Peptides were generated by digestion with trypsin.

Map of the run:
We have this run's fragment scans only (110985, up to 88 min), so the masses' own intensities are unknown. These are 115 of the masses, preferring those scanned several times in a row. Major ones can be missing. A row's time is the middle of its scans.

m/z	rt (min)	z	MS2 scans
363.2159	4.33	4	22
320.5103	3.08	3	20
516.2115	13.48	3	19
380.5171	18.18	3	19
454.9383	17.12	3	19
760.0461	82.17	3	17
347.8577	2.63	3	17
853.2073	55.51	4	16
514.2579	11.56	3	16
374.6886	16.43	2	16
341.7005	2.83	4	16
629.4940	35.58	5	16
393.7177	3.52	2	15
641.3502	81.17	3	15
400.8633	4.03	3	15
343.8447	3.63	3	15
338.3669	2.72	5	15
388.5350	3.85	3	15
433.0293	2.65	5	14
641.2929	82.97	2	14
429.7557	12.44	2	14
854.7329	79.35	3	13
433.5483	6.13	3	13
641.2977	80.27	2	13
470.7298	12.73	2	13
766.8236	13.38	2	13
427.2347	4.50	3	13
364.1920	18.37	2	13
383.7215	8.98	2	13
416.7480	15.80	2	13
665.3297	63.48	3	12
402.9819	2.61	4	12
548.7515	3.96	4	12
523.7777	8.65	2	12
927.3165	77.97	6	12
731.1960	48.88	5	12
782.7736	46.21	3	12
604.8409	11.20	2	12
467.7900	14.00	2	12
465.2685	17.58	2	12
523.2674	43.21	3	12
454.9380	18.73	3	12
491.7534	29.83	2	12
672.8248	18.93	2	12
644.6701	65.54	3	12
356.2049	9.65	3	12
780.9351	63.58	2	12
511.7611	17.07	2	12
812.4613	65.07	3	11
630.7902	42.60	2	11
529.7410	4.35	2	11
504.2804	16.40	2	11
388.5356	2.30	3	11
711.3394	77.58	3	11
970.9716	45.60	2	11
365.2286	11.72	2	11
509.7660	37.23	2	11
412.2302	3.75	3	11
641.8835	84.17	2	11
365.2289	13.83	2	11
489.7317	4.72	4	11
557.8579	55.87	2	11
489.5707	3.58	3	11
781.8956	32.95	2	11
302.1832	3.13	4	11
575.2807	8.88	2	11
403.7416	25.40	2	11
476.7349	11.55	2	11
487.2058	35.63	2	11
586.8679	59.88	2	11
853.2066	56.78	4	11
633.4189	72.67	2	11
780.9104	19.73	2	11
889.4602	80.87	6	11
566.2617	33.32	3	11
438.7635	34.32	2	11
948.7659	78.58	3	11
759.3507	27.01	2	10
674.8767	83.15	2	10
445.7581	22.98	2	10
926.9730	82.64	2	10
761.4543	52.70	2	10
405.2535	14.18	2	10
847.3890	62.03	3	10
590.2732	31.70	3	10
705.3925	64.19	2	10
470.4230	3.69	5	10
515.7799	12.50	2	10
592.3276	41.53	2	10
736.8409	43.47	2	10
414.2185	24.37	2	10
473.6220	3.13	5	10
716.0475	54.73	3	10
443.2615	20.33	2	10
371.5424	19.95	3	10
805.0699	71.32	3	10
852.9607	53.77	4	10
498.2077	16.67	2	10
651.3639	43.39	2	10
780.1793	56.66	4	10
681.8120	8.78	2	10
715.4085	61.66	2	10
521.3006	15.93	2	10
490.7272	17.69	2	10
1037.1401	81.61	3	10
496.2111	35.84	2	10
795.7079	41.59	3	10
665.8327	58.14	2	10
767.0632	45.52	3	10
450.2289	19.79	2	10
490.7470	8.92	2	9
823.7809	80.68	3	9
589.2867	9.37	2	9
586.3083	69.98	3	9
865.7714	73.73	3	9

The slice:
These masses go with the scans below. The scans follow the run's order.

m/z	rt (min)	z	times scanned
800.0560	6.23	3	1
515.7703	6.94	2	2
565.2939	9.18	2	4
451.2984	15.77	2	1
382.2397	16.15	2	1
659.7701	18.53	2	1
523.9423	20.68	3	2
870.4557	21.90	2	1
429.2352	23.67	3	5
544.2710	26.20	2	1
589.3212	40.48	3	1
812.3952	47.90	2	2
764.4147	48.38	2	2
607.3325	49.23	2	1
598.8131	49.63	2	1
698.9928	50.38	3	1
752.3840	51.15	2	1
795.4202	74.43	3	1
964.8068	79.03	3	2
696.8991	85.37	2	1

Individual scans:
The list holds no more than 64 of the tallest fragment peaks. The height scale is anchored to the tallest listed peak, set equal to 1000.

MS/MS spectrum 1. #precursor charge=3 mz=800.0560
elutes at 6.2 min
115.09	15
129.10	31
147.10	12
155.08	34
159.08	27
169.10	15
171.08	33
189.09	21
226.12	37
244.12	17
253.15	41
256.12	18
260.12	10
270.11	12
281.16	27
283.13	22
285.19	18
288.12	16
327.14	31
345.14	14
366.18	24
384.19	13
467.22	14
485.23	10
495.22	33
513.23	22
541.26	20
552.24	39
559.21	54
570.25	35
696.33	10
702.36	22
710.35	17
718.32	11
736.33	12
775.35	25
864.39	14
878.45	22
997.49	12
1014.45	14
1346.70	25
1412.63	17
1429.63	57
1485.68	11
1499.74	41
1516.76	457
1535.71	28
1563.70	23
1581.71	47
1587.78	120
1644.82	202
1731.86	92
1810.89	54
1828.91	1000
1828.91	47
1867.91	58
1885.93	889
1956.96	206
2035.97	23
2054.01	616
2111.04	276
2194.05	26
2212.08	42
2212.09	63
Suggested sequence: GETGPAGPSGAP(ox)GPAGSRGPP(ox)GPQGPR
Match confidence: 60%
Lower-ranked matches: none
Assignments:
ion	m/z
y20+	1828.91
y21+	1885.93
y23+	2054.01
y16+	1516.76
y24+	2111.04
y22+	1956.96
y18+	1644.82
y19+	1731.86
y25+	2212.09
y21-H2O+	1867.91
y20-H2O+	1810.89
y16-NH3+	1499.74
b7-H2O+	552.24
internal PQ	226.12
b7+	570.25
internal GP	155.08
b6-H2O+	495.22
a2+	159.08
y14+	1346.70
b6+	513.23
y9+	878.45
y15++	702.36
b3+	288.12
internal PA	169.10
b4+	345.14
b11-H2O+	864.39
internal PAGPSG	467.22
b3-H2O+	270.11
b9-H2O+	736.33
a3+	260.12
a6+	485.23

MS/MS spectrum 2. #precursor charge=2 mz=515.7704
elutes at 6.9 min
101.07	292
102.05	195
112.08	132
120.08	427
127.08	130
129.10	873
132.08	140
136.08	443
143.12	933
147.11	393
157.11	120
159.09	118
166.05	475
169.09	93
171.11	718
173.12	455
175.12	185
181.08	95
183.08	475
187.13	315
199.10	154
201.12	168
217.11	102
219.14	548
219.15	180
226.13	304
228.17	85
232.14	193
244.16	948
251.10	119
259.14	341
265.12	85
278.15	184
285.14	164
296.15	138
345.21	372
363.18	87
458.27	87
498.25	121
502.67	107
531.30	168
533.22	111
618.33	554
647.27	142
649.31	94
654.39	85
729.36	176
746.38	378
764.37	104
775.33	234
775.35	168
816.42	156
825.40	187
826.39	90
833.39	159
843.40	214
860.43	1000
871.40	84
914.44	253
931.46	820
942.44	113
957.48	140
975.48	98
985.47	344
Suggested sequence: VANQSWTPK
Match confidence: 99%
Lower-ranked matches: none
Assignments:
ion	m/z
y7+	860.43
y2+	244.16
a2+	143.12
y8+	931.46
b2+	171.11
y5+	618.33
y6+	746.38
y3+	345.21
y8-NH3+	914.44
y7-NH3+	843.40
y6-NH3+	729.36
y4+	531.30

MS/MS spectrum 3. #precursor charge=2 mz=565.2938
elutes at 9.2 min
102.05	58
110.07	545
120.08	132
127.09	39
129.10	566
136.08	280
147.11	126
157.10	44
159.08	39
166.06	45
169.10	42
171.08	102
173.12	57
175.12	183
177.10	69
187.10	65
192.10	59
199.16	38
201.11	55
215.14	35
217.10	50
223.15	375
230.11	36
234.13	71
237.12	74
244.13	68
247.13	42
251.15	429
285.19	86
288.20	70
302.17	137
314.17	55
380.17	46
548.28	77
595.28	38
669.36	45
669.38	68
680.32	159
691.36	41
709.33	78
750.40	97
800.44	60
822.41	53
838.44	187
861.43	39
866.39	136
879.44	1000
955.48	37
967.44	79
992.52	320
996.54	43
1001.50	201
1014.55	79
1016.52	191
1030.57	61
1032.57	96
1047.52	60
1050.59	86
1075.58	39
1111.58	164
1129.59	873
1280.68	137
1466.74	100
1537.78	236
Suggested sequence: HLGLNAYADR
Match confidence: 99%
Lower-ranked matches: none
Assignments:
ion	m/z
y8+	879.44
Imm-H	110.07
b2+	251.15
a2+	223.15
y9+	992.52
Imm-Y	136.08
y1+	175.12
y6+	709.33
y7+	822.41
y5+	595.28

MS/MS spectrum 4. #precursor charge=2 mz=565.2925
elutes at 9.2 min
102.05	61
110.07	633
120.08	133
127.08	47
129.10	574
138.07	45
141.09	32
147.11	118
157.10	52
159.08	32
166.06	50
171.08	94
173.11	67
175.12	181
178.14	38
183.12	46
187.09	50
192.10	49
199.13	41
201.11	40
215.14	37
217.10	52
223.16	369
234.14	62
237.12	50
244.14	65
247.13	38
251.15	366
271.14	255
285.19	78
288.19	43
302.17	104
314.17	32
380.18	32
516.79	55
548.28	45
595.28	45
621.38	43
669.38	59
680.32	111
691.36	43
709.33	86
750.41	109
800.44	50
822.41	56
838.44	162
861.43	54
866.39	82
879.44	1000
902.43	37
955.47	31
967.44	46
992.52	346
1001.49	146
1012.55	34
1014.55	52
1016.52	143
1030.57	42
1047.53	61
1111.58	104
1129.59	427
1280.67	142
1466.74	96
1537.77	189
Same precursor as scan 3 and at about the same time. Recurring here: scan 3's b2+, y1+, y5+, y6+, y7+, y8+ and y9+.
Suggested sequence: HLGLNAYADR
Match confidence: 99%
Lower-ranked matches: none
Assignments:
ion	m/z
y8+	879.44
Imm-H	110.07
a2+	223.16
b2+	251.15
y9+	992.52
y1+	175.12
y6+	709.33
y7+	822.41
y8-H2O+	861.43
y5+	595.28
b9+	955.47

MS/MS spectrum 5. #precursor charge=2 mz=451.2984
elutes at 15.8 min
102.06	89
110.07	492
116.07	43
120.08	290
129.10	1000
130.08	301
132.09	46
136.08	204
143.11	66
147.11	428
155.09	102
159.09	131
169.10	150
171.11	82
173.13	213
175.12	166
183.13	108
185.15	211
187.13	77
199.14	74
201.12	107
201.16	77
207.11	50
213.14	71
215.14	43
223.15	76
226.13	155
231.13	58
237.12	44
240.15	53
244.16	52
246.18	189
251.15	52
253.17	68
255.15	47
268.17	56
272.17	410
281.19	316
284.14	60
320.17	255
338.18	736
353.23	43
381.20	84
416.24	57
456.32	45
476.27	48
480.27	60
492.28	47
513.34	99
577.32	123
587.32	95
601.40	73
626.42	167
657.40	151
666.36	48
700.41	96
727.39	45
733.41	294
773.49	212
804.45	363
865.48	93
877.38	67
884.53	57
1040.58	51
Suggested sequence: KFLGPIVK
Match confidence: 99%
Lower-ranked matches: none
Assignments:
ion	m/z
y1-H2O+	129.10
y1+	147.11
b5++	272.17
Imm-F	120.08
y7+	773.49
y2+	246.18
y6+	626.42
y5+	513.34
y4+	456.32

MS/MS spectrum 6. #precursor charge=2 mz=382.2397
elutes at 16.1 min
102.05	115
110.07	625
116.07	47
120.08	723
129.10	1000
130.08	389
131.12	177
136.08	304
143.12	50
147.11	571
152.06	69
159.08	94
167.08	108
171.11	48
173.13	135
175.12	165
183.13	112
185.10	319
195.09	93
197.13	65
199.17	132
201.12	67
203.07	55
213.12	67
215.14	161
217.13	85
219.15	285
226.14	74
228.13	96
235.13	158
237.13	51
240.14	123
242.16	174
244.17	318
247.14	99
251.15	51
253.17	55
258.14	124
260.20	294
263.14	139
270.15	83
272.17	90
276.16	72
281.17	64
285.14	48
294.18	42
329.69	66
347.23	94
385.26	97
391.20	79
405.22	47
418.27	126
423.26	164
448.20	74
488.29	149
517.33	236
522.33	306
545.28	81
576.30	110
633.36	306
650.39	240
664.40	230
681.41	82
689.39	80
Suggested sequence: VFVASIK
Match confidence: 95%
Lower-ranked matches: none
Assignments:
ion	m/z
y1-H2O+	129.10
Imm-F	120.08
y1+	147.11
y2+	260.20
a2+	219.15
y5+	517.33
y6+	664.40
y4+	418.27
b2+	247.14
y3+	347.23
y4-NH3++	201.12

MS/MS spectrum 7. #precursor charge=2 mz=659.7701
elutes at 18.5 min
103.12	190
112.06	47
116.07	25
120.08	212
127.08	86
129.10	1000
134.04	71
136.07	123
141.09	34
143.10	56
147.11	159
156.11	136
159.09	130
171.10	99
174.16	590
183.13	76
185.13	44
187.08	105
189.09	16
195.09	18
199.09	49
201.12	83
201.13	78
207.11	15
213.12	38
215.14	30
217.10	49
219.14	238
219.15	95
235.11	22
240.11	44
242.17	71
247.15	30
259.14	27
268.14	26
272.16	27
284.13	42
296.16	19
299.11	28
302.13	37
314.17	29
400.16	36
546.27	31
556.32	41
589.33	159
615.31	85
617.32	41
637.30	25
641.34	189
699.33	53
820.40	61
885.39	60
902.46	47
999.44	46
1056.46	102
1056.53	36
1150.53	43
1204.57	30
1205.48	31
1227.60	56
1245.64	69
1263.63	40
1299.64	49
Suggested sequence: VFWHEGENGED
Match confidence: 85%
Lower-ranked matches: none
Assignments:
ion	m/z
Imm-F	120.08
b9+	1056.46
a2+	219.15
y1+	134.04
b7+	885.39
b5+	699.33
b8+	999.44
b2+	247.15

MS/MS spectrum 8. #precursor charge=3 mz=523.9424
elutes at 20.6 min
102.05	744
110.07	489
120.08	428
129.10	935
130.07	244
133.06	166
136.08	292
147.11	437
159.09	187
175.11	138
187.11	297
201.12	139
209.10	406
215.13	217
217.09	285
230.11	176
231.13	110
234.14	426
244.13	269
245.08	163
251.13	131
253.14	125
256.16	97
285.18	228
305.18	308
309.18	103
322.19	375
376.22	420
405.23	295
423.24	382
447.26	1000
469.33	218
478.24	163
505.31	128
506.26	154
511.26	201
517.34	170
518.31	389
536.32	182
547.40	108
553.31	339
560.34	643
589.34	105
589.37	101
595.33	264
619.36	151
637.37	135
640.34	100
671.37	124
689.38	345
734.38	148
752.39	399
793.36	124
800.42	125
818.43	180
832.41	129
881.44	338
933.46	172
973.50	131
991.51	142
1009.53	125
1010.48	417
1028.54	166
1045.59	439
Suggested sequence: AHLTITDEEIAAASK
Match confidence: 99%
Lower-ranked matches: none
Assignments:
ion	m/z
y5+	447.26
Imm-E	102.05
y6+	560.34
Imm-H	110.07
y1+	147.11
y2+	234.14
y4+	376.22
b9+	1010.48
b2+	209.10
b7+	752.39
b5-H2O+	518.31
b4+	423.24
b3+	322.19
y7+	689.38
b8+	881.44
y3+	305.18
b4-H2O+	405.23
b5+	536.32
y8+	818.43
y9+	933.46
internal DE	245.08
b6-H2O+	619.36
b7-H2O+	734.38
b6+	637.37
y8-H2O+	800.42
y7-H2O+	671.37

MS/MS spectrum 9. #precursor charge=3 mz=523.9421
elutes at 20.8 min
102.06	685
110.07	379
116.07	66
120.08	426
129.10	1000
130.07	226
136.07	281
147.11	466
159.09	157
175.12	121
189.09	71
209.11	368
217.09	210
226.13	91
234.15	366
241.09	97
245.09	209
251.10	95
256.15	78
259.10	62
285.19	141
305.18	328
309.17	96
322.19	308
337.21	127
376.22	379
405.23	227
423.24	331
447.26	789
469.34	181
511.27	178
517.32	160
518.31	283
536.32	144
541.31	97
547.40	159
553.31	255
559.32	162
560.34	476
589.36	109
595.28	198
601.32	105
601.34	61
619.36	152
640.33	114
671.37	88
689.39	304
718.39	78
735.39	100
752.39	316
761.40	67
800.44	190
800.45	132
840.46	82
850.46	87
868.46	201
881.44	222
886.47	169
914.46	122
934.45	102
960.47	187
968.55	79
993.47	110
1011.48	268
Same precursor as scan 8 and at about the same time. Shared peaks include that scan's b8+, y1+, y2+, y3+, y4+, y5+, y6+ and y7+.
Suggested sequence: AHLTITDEEIAAASK
Match confidence: 99%
Lower-ranked matches: none
Assignments:
ion	m/z
y5+	447.26
Imm-E	102.06
y6+	560.34
y1+	147.11
y4+	376.22
Imm-H	110.07
b2+	209.11
y2+	234.15
b4+	423.24
y3+	305.18
b7+	752.39
b3+	322.19
y7+	689.39
b5-H2O+	518.31
b4-H2O+	405.23
b8+	881.44
b6-H2O+	619.36
b5+	536.32
y7-H2O+	671.37
internal EE	259.10

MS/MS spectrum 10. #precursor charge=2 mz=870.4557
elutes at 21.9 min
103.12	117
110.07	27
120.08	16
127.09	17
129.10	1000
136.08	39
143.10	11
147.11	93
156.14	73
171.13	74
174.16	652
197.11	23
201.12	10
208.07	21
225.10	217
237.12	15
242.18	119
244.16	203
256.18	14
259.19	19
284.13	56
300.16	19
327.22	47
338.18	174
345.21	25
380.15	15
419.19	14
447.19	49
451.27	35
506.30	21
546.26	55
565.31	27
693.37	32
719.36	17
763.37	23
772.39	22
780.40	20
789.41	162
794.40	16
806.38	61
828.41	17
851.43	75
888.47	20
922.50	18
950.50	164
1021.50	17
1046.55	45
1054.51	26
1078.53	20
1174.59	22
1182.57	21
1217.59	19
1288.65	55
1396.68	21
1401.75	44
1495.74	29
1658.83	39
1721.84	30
Suggested sequence: SHIINQSAVPADYVPK isolated at M+1
Match confidence: 90%
Lower-ranked matches: none
Assignments:
ion	m/z
y1-H2O+	129.10
b2+	225.10
y2+	244.16
b3+	338.18
b9+	950.50
y7+	789.41
y1+	147.11
b8+	851.43
y12+	1288.65
internal PADYV	546.26
internal PADY	447.19
y10+	1046.55
y13+	1401.75
Imm-Y	136.08
b4+	451.27
b6+	693.37
b14+	1495.74
b5+	565.31
Imm-H	110.07
b7-NH3+	763.37
y11+	1174.59
y7-NH3+	772.39
y4+	506.30
b13+	1396.68
b7+	780.40
y8+	888.47
a9+	922.50

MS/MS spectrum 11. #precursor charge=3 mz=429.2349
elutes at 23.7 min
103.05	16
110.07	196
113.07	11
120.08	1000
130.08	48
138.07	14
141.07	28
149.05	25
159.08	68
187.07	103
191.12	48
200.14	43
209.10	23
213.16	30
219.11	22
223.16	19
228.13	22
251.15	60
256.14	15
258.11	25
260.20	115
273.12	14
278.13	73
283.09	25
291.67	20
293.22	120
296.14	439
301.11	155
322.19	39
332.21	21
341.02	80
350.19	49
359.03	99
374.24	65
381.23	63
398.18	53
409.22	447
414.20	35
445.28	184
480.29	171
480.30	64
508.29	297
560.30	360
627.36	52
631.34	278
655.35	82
Suggested sequence: SAHLVFADANIK
Match confidence: 99%
Lower-ranked matches: none
Assignments:
ion	m/z
Imm-F	120.08
b4+	409.22
b3+	296.14
y5+	560.30
b5+	508.29
y6+	631.34
Imm-H	110.07
y4+	445.28
a5+	480.29
y2+	260.20
internal AD	187.07
b6+	655.35
b3-H2O+	278.13
b2+	159.08
y3+	374.24
a4+	381.23
internal HL	251.15
a6+	627.36
internal FA-CO	191.12
internal NI-CO	200.14
internal AHL	322.19
internal DANI	414.20
internal LV	213.16
b2-H2O+	141.07
internal ADA	258.11
internal AH	209.10
internal FA	219.11
internal NI	228.13
internal HL-CO	223.16

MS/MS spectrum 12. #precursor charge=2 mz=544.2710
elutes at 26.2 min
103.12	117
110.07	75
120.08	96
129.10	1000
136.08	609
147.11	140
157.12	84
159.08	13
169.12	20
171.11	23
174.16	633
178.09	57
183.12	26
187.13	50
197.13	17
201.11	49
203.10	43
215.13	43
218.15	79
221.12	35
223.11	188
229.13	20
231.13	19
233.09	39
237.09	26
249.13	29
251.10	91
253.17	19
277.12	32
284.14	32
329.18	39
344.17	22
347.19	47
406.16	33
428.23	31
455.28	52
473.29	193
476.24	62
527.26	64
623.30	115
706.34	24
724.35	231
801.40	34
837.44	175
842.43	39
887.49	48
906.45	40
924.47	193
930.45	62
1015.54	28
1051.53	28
Suggested sequence: YSLTFEEAK
Match confidence: 99%
Lower-ranked matches: none
Assignments:
ion	m/z
y1-H2O+	129.10
Imm-Y	136.08
y6+	724.35
y8+	924.47
a2+	223.11
y7+	837.44
y5+	623.30
Imm-F	120.08
b2+	251.10
y2+	218.15
y4+	476.24
y3+	347.19
y8-H2O+	906.45
y3-H2O+	329.18
b2-H2O+	233.09
internal FEE	406.16
y6-H2O+	706.34

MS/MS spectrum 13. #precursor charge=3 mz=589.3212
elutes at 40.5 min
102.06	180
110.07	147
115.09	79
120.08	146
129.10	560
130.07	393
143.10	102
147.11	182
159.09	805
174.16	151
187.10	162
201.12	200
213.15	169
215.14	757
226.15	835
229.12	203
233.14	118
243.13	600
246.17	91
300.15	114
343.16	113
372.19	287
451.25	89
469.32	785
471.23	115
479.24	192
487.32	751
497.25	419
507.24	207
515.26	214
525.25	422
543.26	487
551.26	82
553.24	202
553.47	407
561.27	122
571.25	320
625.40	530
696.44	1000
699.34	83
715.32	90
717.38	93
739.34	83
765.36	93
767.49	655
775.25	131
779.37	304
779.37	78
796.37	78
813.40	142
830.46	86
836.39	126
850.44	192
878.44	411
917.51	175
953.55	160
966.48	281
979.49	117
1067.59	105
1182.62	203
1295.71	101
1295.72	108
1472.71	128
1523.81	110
Suggested sequence: LEEVLDNWAAGVPKPK
Match confidence: 99%
Lower-ranked matches: none
Assignments:
ion	m/z
y7+	696.44
y2-H2O+	226.15
Imm-W	159.09
y4+	469.32
a2+	215.14
b2+	243.13
y1-H2O+	129.10
y6+	625.40
y11+	1182.62
y1+	147.11
Imm-E	102.06
y9+	953.55
b7+	813.40
internal LDN	343.16
y14+	1523.81
y10+	1067.59
y12+	1295.71
b7-NH3+	796.37

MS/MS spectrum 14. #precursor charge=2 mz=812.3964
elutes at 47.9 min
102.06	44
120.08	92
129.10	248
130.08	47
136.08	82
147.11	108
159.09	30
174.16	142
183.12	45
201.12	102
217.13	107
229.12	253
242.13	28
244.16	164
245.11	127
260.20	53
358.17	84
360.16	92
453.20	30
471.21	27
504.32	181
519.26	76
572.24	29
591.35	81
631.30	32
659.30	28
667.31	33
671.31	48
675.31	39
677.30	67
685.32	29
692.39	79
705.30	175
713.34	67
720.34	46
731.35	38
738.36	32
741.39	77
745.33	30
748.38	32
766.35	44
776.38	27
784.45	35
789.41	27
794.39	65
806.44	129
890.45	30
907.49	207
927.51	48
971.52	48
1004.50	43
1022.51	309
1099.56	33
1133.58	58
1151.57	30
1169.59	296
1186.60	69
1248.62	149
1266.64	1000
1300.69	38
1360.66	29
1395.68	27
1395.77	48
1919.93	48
Suggested sequence: LDEPFDTNTSPFLK
Match confidence: 99%
Lower-ranked matches: none
Assignments:
ion	m/z
y11+	1266.64
y9+	1022.51
y10+	1169.59
b2+	229.12
y8+	907.49
y4+	504.32
y11-H2O+	1248.62
y7+	806.44
y1+	147.11
a2+	201.12
internal PFD	360.16
Imm-F	120.08
y5+	591.35
y6+	692.39
y2+	260.20
Imm-E	102.06
y9-H2O+	1004.50
y10-H2O+	1151.57
y7-NH3+	789.41
y12+	1395.68
Likely co-fragmented peptide: KVLENTEIGDSIYDAAGAELVPK/3 at m/z 811.42, with b8+ 927.51, b10+ 1099.56, y11+ 1133.58, b11+ 1186.60

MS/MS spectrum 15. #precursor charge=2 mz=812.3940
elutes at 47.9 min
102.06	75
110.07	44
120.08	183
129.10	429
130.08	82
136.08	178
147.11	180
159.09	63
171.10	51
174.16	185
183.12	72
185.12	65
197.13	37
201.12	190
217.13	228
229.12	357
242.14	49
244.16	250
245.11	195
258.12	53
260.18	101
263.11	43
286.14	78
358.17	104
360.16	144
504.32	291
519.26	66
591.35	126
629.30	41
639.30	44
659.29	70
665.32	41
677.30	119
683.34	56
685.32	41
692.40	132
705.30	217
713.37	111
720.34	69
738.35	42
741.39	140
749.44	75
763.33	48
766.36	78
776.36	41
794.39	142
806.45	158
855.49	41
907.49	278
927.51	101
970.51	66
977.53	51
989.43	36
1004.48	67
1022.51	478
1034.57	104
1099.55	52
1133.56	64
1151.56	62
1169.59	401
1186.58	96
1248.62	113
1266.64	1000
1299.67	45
The same precursor as scan 14 and at about the same time. The peaks in common include scan 14's y4+, y5+, y6+, y7+, y8+, y9+, y10+ and y11+.
Suggested sequence: LDEPFDTNTSPFLK
Match confidence: 90%
Lower-ranked matches: none
Assignments:
ion	m/z
y11+	1266.64
y9+	1022.51
y10+	1169.59
b2+	229.12
y4+	504.32
y8+	907.49
Imm-F	120.08
y7+	806.45
internal PFD	360.16
y6+	692.40
y5+	591.35
y11-H2O+	1248.62
internal TSP	286.14
Imm-E	102.06

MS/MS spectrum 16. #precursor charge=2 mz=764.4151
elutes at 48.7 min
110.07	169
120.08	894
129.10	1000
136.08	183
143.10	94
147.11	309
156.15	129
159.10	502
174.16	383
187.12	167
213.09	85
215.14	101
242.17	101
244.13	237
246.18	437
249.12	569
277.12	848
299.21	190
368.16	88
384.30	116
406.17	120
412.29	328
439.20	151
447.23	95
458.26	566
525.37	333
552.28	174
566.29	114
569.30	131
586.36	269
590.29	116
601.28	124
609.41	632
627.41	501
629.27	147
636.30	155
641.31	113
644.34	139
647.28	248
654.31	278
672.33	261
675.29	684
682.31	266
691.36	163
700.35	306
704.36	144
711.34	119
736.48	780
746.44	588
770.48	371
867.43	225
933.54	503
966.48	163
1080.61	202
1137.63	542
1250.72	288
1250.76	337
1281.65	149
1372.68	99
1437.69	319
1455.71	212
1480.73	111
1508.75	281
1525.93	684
Suggested sequence: FELGFYALKPDVK isolated at M+1
Match confidence: 99%
Lower-ranked matches: none
Assignments:
ion	m/z
y1-H2O+	129.10
Imm-F	120.08
b2+	277.12
a2+	249.12
y4+	458.26
y10+	1137.63
y8+	933.54
y2+	246.18
y7+	770.48
y1+	147.11
y11+	1250.72
y5+	586.36
y9+	1080.61
Imm-Y	136.08
internal GFYA	439.20
b11+	1281.65
b4+	447.23
internal GFY	368.16

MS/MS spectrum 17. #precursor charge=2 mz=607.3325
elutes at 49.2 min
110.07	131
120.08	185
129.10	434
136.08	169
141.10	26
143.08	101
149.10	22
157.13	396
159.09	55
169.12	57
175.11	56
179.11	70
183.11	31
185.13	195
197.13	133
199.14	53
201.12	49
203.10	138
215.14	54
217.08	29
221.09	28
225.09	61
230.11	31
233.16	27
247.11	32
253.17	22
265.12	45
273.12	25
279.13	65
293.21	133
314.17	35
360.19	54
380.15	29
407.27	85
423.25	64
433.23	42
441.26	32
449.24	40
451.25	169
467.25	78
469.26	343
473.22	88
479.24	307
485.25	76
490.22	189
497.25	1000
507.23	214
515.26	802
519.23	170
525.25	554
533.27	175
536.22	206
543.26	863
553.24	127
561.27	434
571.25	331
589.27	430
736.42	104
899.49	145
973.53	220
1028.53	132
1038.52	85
Suggested sequence: ALEYTDIFIK isolated at M+1
Match confidence: 40%
Lower-ranked matches: none
Assignments:
ion	m/z
y1-H2O+	129.10
a2+	157.13
b2+	185.13
Imm-F	120.08
Imm-Y	136.08
y7+	899.49
y8+	1028.53
y6+	736.42
y3+	407.27
b3+	314.17

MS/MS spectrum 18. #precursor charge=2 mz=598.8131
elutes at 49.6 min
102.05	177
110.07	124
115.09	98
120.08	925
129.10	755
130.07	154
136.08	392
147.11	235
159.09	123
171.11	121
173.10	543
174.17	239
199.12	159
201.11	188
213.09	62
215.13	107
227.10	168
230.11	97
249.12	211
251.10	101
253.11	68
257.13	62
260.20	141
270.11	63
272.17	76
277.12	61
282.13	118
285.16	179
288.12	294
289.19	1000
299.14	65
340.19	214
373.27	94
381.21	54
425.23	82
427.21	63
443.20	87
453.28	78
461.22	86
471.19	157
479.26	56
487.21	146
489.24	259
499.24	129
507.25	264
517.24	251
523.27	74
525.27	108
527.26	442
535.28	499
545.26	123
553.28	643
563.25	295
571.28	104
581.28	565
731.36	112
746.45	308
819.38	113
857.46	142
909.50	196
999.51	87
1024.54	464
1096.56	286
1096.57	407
Suggested sequence: TADYFPELLK
Match confidence: 99%
Lower-ranked matches: none
Assignments:
ion	m/z
Imm-F	120.08
y1-H2O+	129.10
y8+	1024.54
Imm-Y	136.08
y6+	746.45
b3+	288.12
y1+	147.11
internal PEL	340.19
y7+	909.50
Imm-E	102.05
y2+	260.20
b3-H2O+	270.11

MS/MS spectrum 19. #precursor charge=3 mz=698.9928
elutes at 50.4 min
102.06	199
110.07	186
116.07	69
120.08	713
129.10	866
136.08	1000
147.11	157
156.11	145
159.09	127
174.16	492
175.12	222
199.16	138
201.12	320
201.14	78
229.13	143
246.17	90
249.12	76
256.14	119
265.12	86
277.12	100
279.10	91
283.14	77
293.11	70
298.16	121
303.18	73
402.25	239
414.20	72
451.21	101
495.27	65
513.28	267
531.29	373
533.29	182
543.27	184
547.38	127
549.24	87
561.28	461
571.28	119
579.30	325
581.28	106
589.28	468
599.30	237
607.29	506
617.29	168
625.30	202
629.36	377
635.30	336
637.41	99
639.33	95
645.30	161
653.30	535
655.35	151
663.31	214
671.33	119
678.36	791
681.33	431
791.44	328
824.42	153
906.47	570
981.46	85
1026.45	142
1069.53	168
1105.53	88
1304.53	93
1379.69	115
Suggested sequence: YEKEFEEAYDLFEVQR
Match confidence: 99%
Lower-ranked matches: none
Assignments:
ion	m/z
Imm-Y	136.08
y5+	678.36
Imm-F	120.08
y7+	906.47
y4+	531.29
y6+	791.44
y4-H2O+	513.28
y3+	402.25
y1+	175.12
Imm-E	102.06
y8+	1069.53
b8+	1026.45
b10+	1304.53
a2+	265.12
y2+	303.18
b2+	293.11

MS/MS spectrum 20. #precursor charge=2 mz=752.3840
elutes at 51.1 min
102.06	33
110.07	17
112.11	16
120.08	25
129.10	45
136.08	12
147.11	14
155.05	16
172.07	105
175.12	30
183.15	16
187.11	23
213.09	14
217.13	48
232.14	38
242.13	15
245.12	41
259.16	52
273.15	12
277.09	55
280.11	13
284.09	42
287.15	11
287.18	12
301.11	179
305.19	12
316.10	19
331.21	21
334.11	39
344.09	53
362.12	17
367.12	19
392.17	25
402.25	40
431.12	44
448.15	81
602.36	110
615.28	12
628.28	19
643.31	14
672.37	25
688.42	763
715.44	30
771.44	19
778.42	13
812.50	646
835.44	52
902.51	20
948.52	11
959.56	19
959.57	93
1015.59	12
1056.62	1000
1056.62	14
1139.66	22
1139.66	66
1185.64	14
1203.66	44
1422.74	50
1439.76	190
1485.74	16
Suggested sequence: NGEM(ox)PFPISLAVGR
Match confidence: 99%
Lower-ranked matches: none
Assignments:
ion	m/z
y10+	1056.62
y8+	812.50
b3+	301.11
y6+	602.36
b2+	172.07
y9+	959.57
b4+	448.15
internal EM(ox)	277.09
y11+	1203.66
b4-NH3+	431.12
b3-NH3+	284.09
y4+	402.25
internal GEM(ox)	334.11
y2+	232.14
Imm-E	102.06
y1+	175.12
y7+	715.44
Imm-F	120.08
internal M(ox)PF	392.17
y11-CH4SO+	1139.66
y3+	331.21
internal GEM(ox)-H2O	316.10
b6-CH4SO+	628.28
y11-H2O+	1185.64

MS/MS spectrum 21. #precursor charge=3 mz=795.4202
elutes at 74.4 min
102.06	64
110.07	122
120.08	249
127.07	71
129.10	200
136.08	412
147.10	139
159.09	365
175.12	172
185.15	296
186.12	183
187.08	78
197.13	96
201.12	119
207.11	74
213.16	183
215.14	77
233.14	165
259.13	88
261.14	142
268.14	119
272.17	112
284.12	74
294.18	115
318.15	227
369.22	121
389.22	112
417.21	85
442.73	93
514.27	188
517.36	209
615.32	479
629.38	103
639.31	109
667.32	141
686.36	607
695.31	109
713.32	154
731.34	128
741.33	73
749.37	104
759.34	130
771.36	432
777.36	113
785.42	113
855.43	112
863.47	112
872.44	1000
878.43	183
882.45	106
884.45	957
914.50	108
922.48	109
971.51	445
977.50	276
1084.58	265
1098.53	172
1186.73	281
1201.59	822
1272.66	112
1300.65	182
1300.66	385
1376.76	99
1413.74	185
Suggested sequence: RGD(me)AVEEIPYGVLVWATGNAPR
Match confidence: 35%
Lower-ranked matches: RGDAVE(me)EIPYGVLVWATGNAPR (25%); RGDAVEE(me)IPYGVLVWATGNAPR (25%)
Assignments, taking the likeliest candidate:
ion	m/z
y8+	872.44
b8+	884.45
b11+	1201.59
y7+	686.36
y6+	615.32
y9+	971.51
b7+	771.36
Imm-Y	136.08
Imm-W	159.09
y18-NH3++	977.50
y10+	1084.58
internal PYG	318.15
y5+	514.27
b13+	1413.74
internal VL	213.16
b12+	1300.65
y1+	175.12
y2+	272.17
a12+	1272.66
b8++	442.73
internal PYGV	417.21
Imm-E	102.06

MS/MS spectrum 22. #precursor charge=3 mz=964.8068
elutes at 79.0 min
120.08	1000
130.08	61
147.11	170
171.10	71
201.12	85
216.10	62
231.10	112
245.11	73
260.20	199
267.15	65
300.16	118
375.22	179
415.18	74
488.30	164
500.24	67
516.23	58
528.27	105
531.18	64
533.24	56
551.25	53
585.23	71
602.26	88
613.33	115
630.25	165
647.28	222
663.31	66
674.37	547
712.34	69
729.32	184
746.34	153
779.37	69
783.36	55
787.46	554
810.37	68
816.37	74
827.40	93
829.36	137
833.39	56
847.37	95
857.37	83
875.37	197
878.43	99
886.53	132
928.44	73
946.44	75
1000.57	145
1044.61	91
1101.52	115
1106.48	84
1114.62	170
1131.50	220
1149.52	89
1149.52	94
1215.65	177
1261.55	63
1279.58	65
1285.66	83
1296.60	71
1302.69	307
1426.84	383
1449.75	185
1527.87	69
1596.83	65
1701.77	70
Suggested sequence: FDNGNVVSTNTFFFSTNNVIGEIDIK
Match confidence: 99%
Lower-ranked matches: none
Assignments:
ion	m/z
Imm-F	120.08
y7+	787.46
y6+	674.37
y12+	1302.69
b6+	647.28
b11-H2O+	1131.50
y2+	260.20
y13+	1449.75
b7-NH3+	729.32
y3+	375.22
y11+	1215.65
y1+	147.11
y10+	1114.62
b6-NH3+	630.25
y4+	488.30
b7+	746.34
y9+	1000.57
y8+	886.53
internal IGE	300.16
b11+	1149.52
y12-NH3+	1285.66
internal GEID	415.18
b12+	1296.60
y14+	1596.83
b5-NH3+	531.18
internal TN	216.10
y1-NH3+	130.08
b8+	833.39

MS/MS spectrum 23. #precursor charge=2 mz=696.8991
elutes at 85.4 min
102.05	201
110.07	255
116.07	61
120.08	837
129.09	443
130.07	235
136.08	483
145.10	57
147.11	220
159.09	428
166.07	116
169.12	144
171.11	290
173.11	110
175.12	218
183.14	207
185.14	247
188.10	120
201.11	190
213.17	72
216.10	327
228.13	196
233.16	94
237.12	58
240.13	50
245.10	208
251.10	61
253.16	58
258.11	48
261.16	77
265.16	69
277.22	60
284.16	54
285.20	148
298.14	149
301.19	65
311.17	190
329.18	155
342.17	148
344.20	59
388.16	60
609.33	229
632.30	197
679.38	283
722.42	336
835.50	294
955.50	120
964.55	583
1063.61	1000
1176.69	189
Suggested sequence: NTIVEILSFISR isolated at M+1
Match confidence: 99%
Lower-ranked matches: none
Assignments:
ion	m/z
y9+	1063.61
Imm-F	120.08
y8+	964.55
y6+	722.42
b2+	216.10
y7+	835.50
y5+	609.33
y1+	175.12
Imm-E	102.05
b3-H2O+	311.17
y10+	1176.69
b3+	329.18
a2+	188.10
internal FI-CO	233.16
internal FI	261.16
a3+	301.19

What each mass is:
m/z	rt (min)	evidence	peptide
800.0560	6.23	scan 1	GETGPAGPSGAP(ox)GPAGSRGPP(ox)GPQGPR (uncertain)
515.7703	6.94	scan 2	VANQSWTPK
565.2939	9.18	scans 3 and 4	HLGLNAYADR
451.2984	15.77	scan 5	KFLGPIVK
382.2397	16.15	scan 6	VFVASIK
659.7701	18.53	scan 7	VFWHEGENGED
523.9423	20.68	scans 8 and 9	AHLTITDEEIAAASK
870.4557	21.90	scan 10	SHIINQSAVPADYVPK isolated at M+1
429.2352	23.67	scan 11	SAHLVFADANIK
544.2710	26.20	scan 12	YSLTFEEAK
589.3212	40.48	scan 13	LEEVLDNWAAGVPKPK
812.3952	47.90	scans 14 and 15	LDEPFDTNTSPFLK
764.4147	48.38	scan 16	FELGFYALKPDVK isolated at M+1
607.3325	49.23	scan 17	ALEYTDIFIK isolated at M+1 (only a guess)
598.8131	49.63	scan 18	TADYFPELLK
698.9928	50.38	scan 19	YEKEFEEAYDLFEVQR
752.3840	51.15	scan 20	NGEM(ox)PFPISLAVGR
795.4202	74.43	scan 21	RGD(me)AVEEIPYGVLVWATGNAPR (site uncertain)
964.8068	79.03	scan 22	FDNGNVVSTNTFFFSTNNVIGEIDIK
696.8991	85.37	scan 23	NTIVEILSFISR isolated at M+1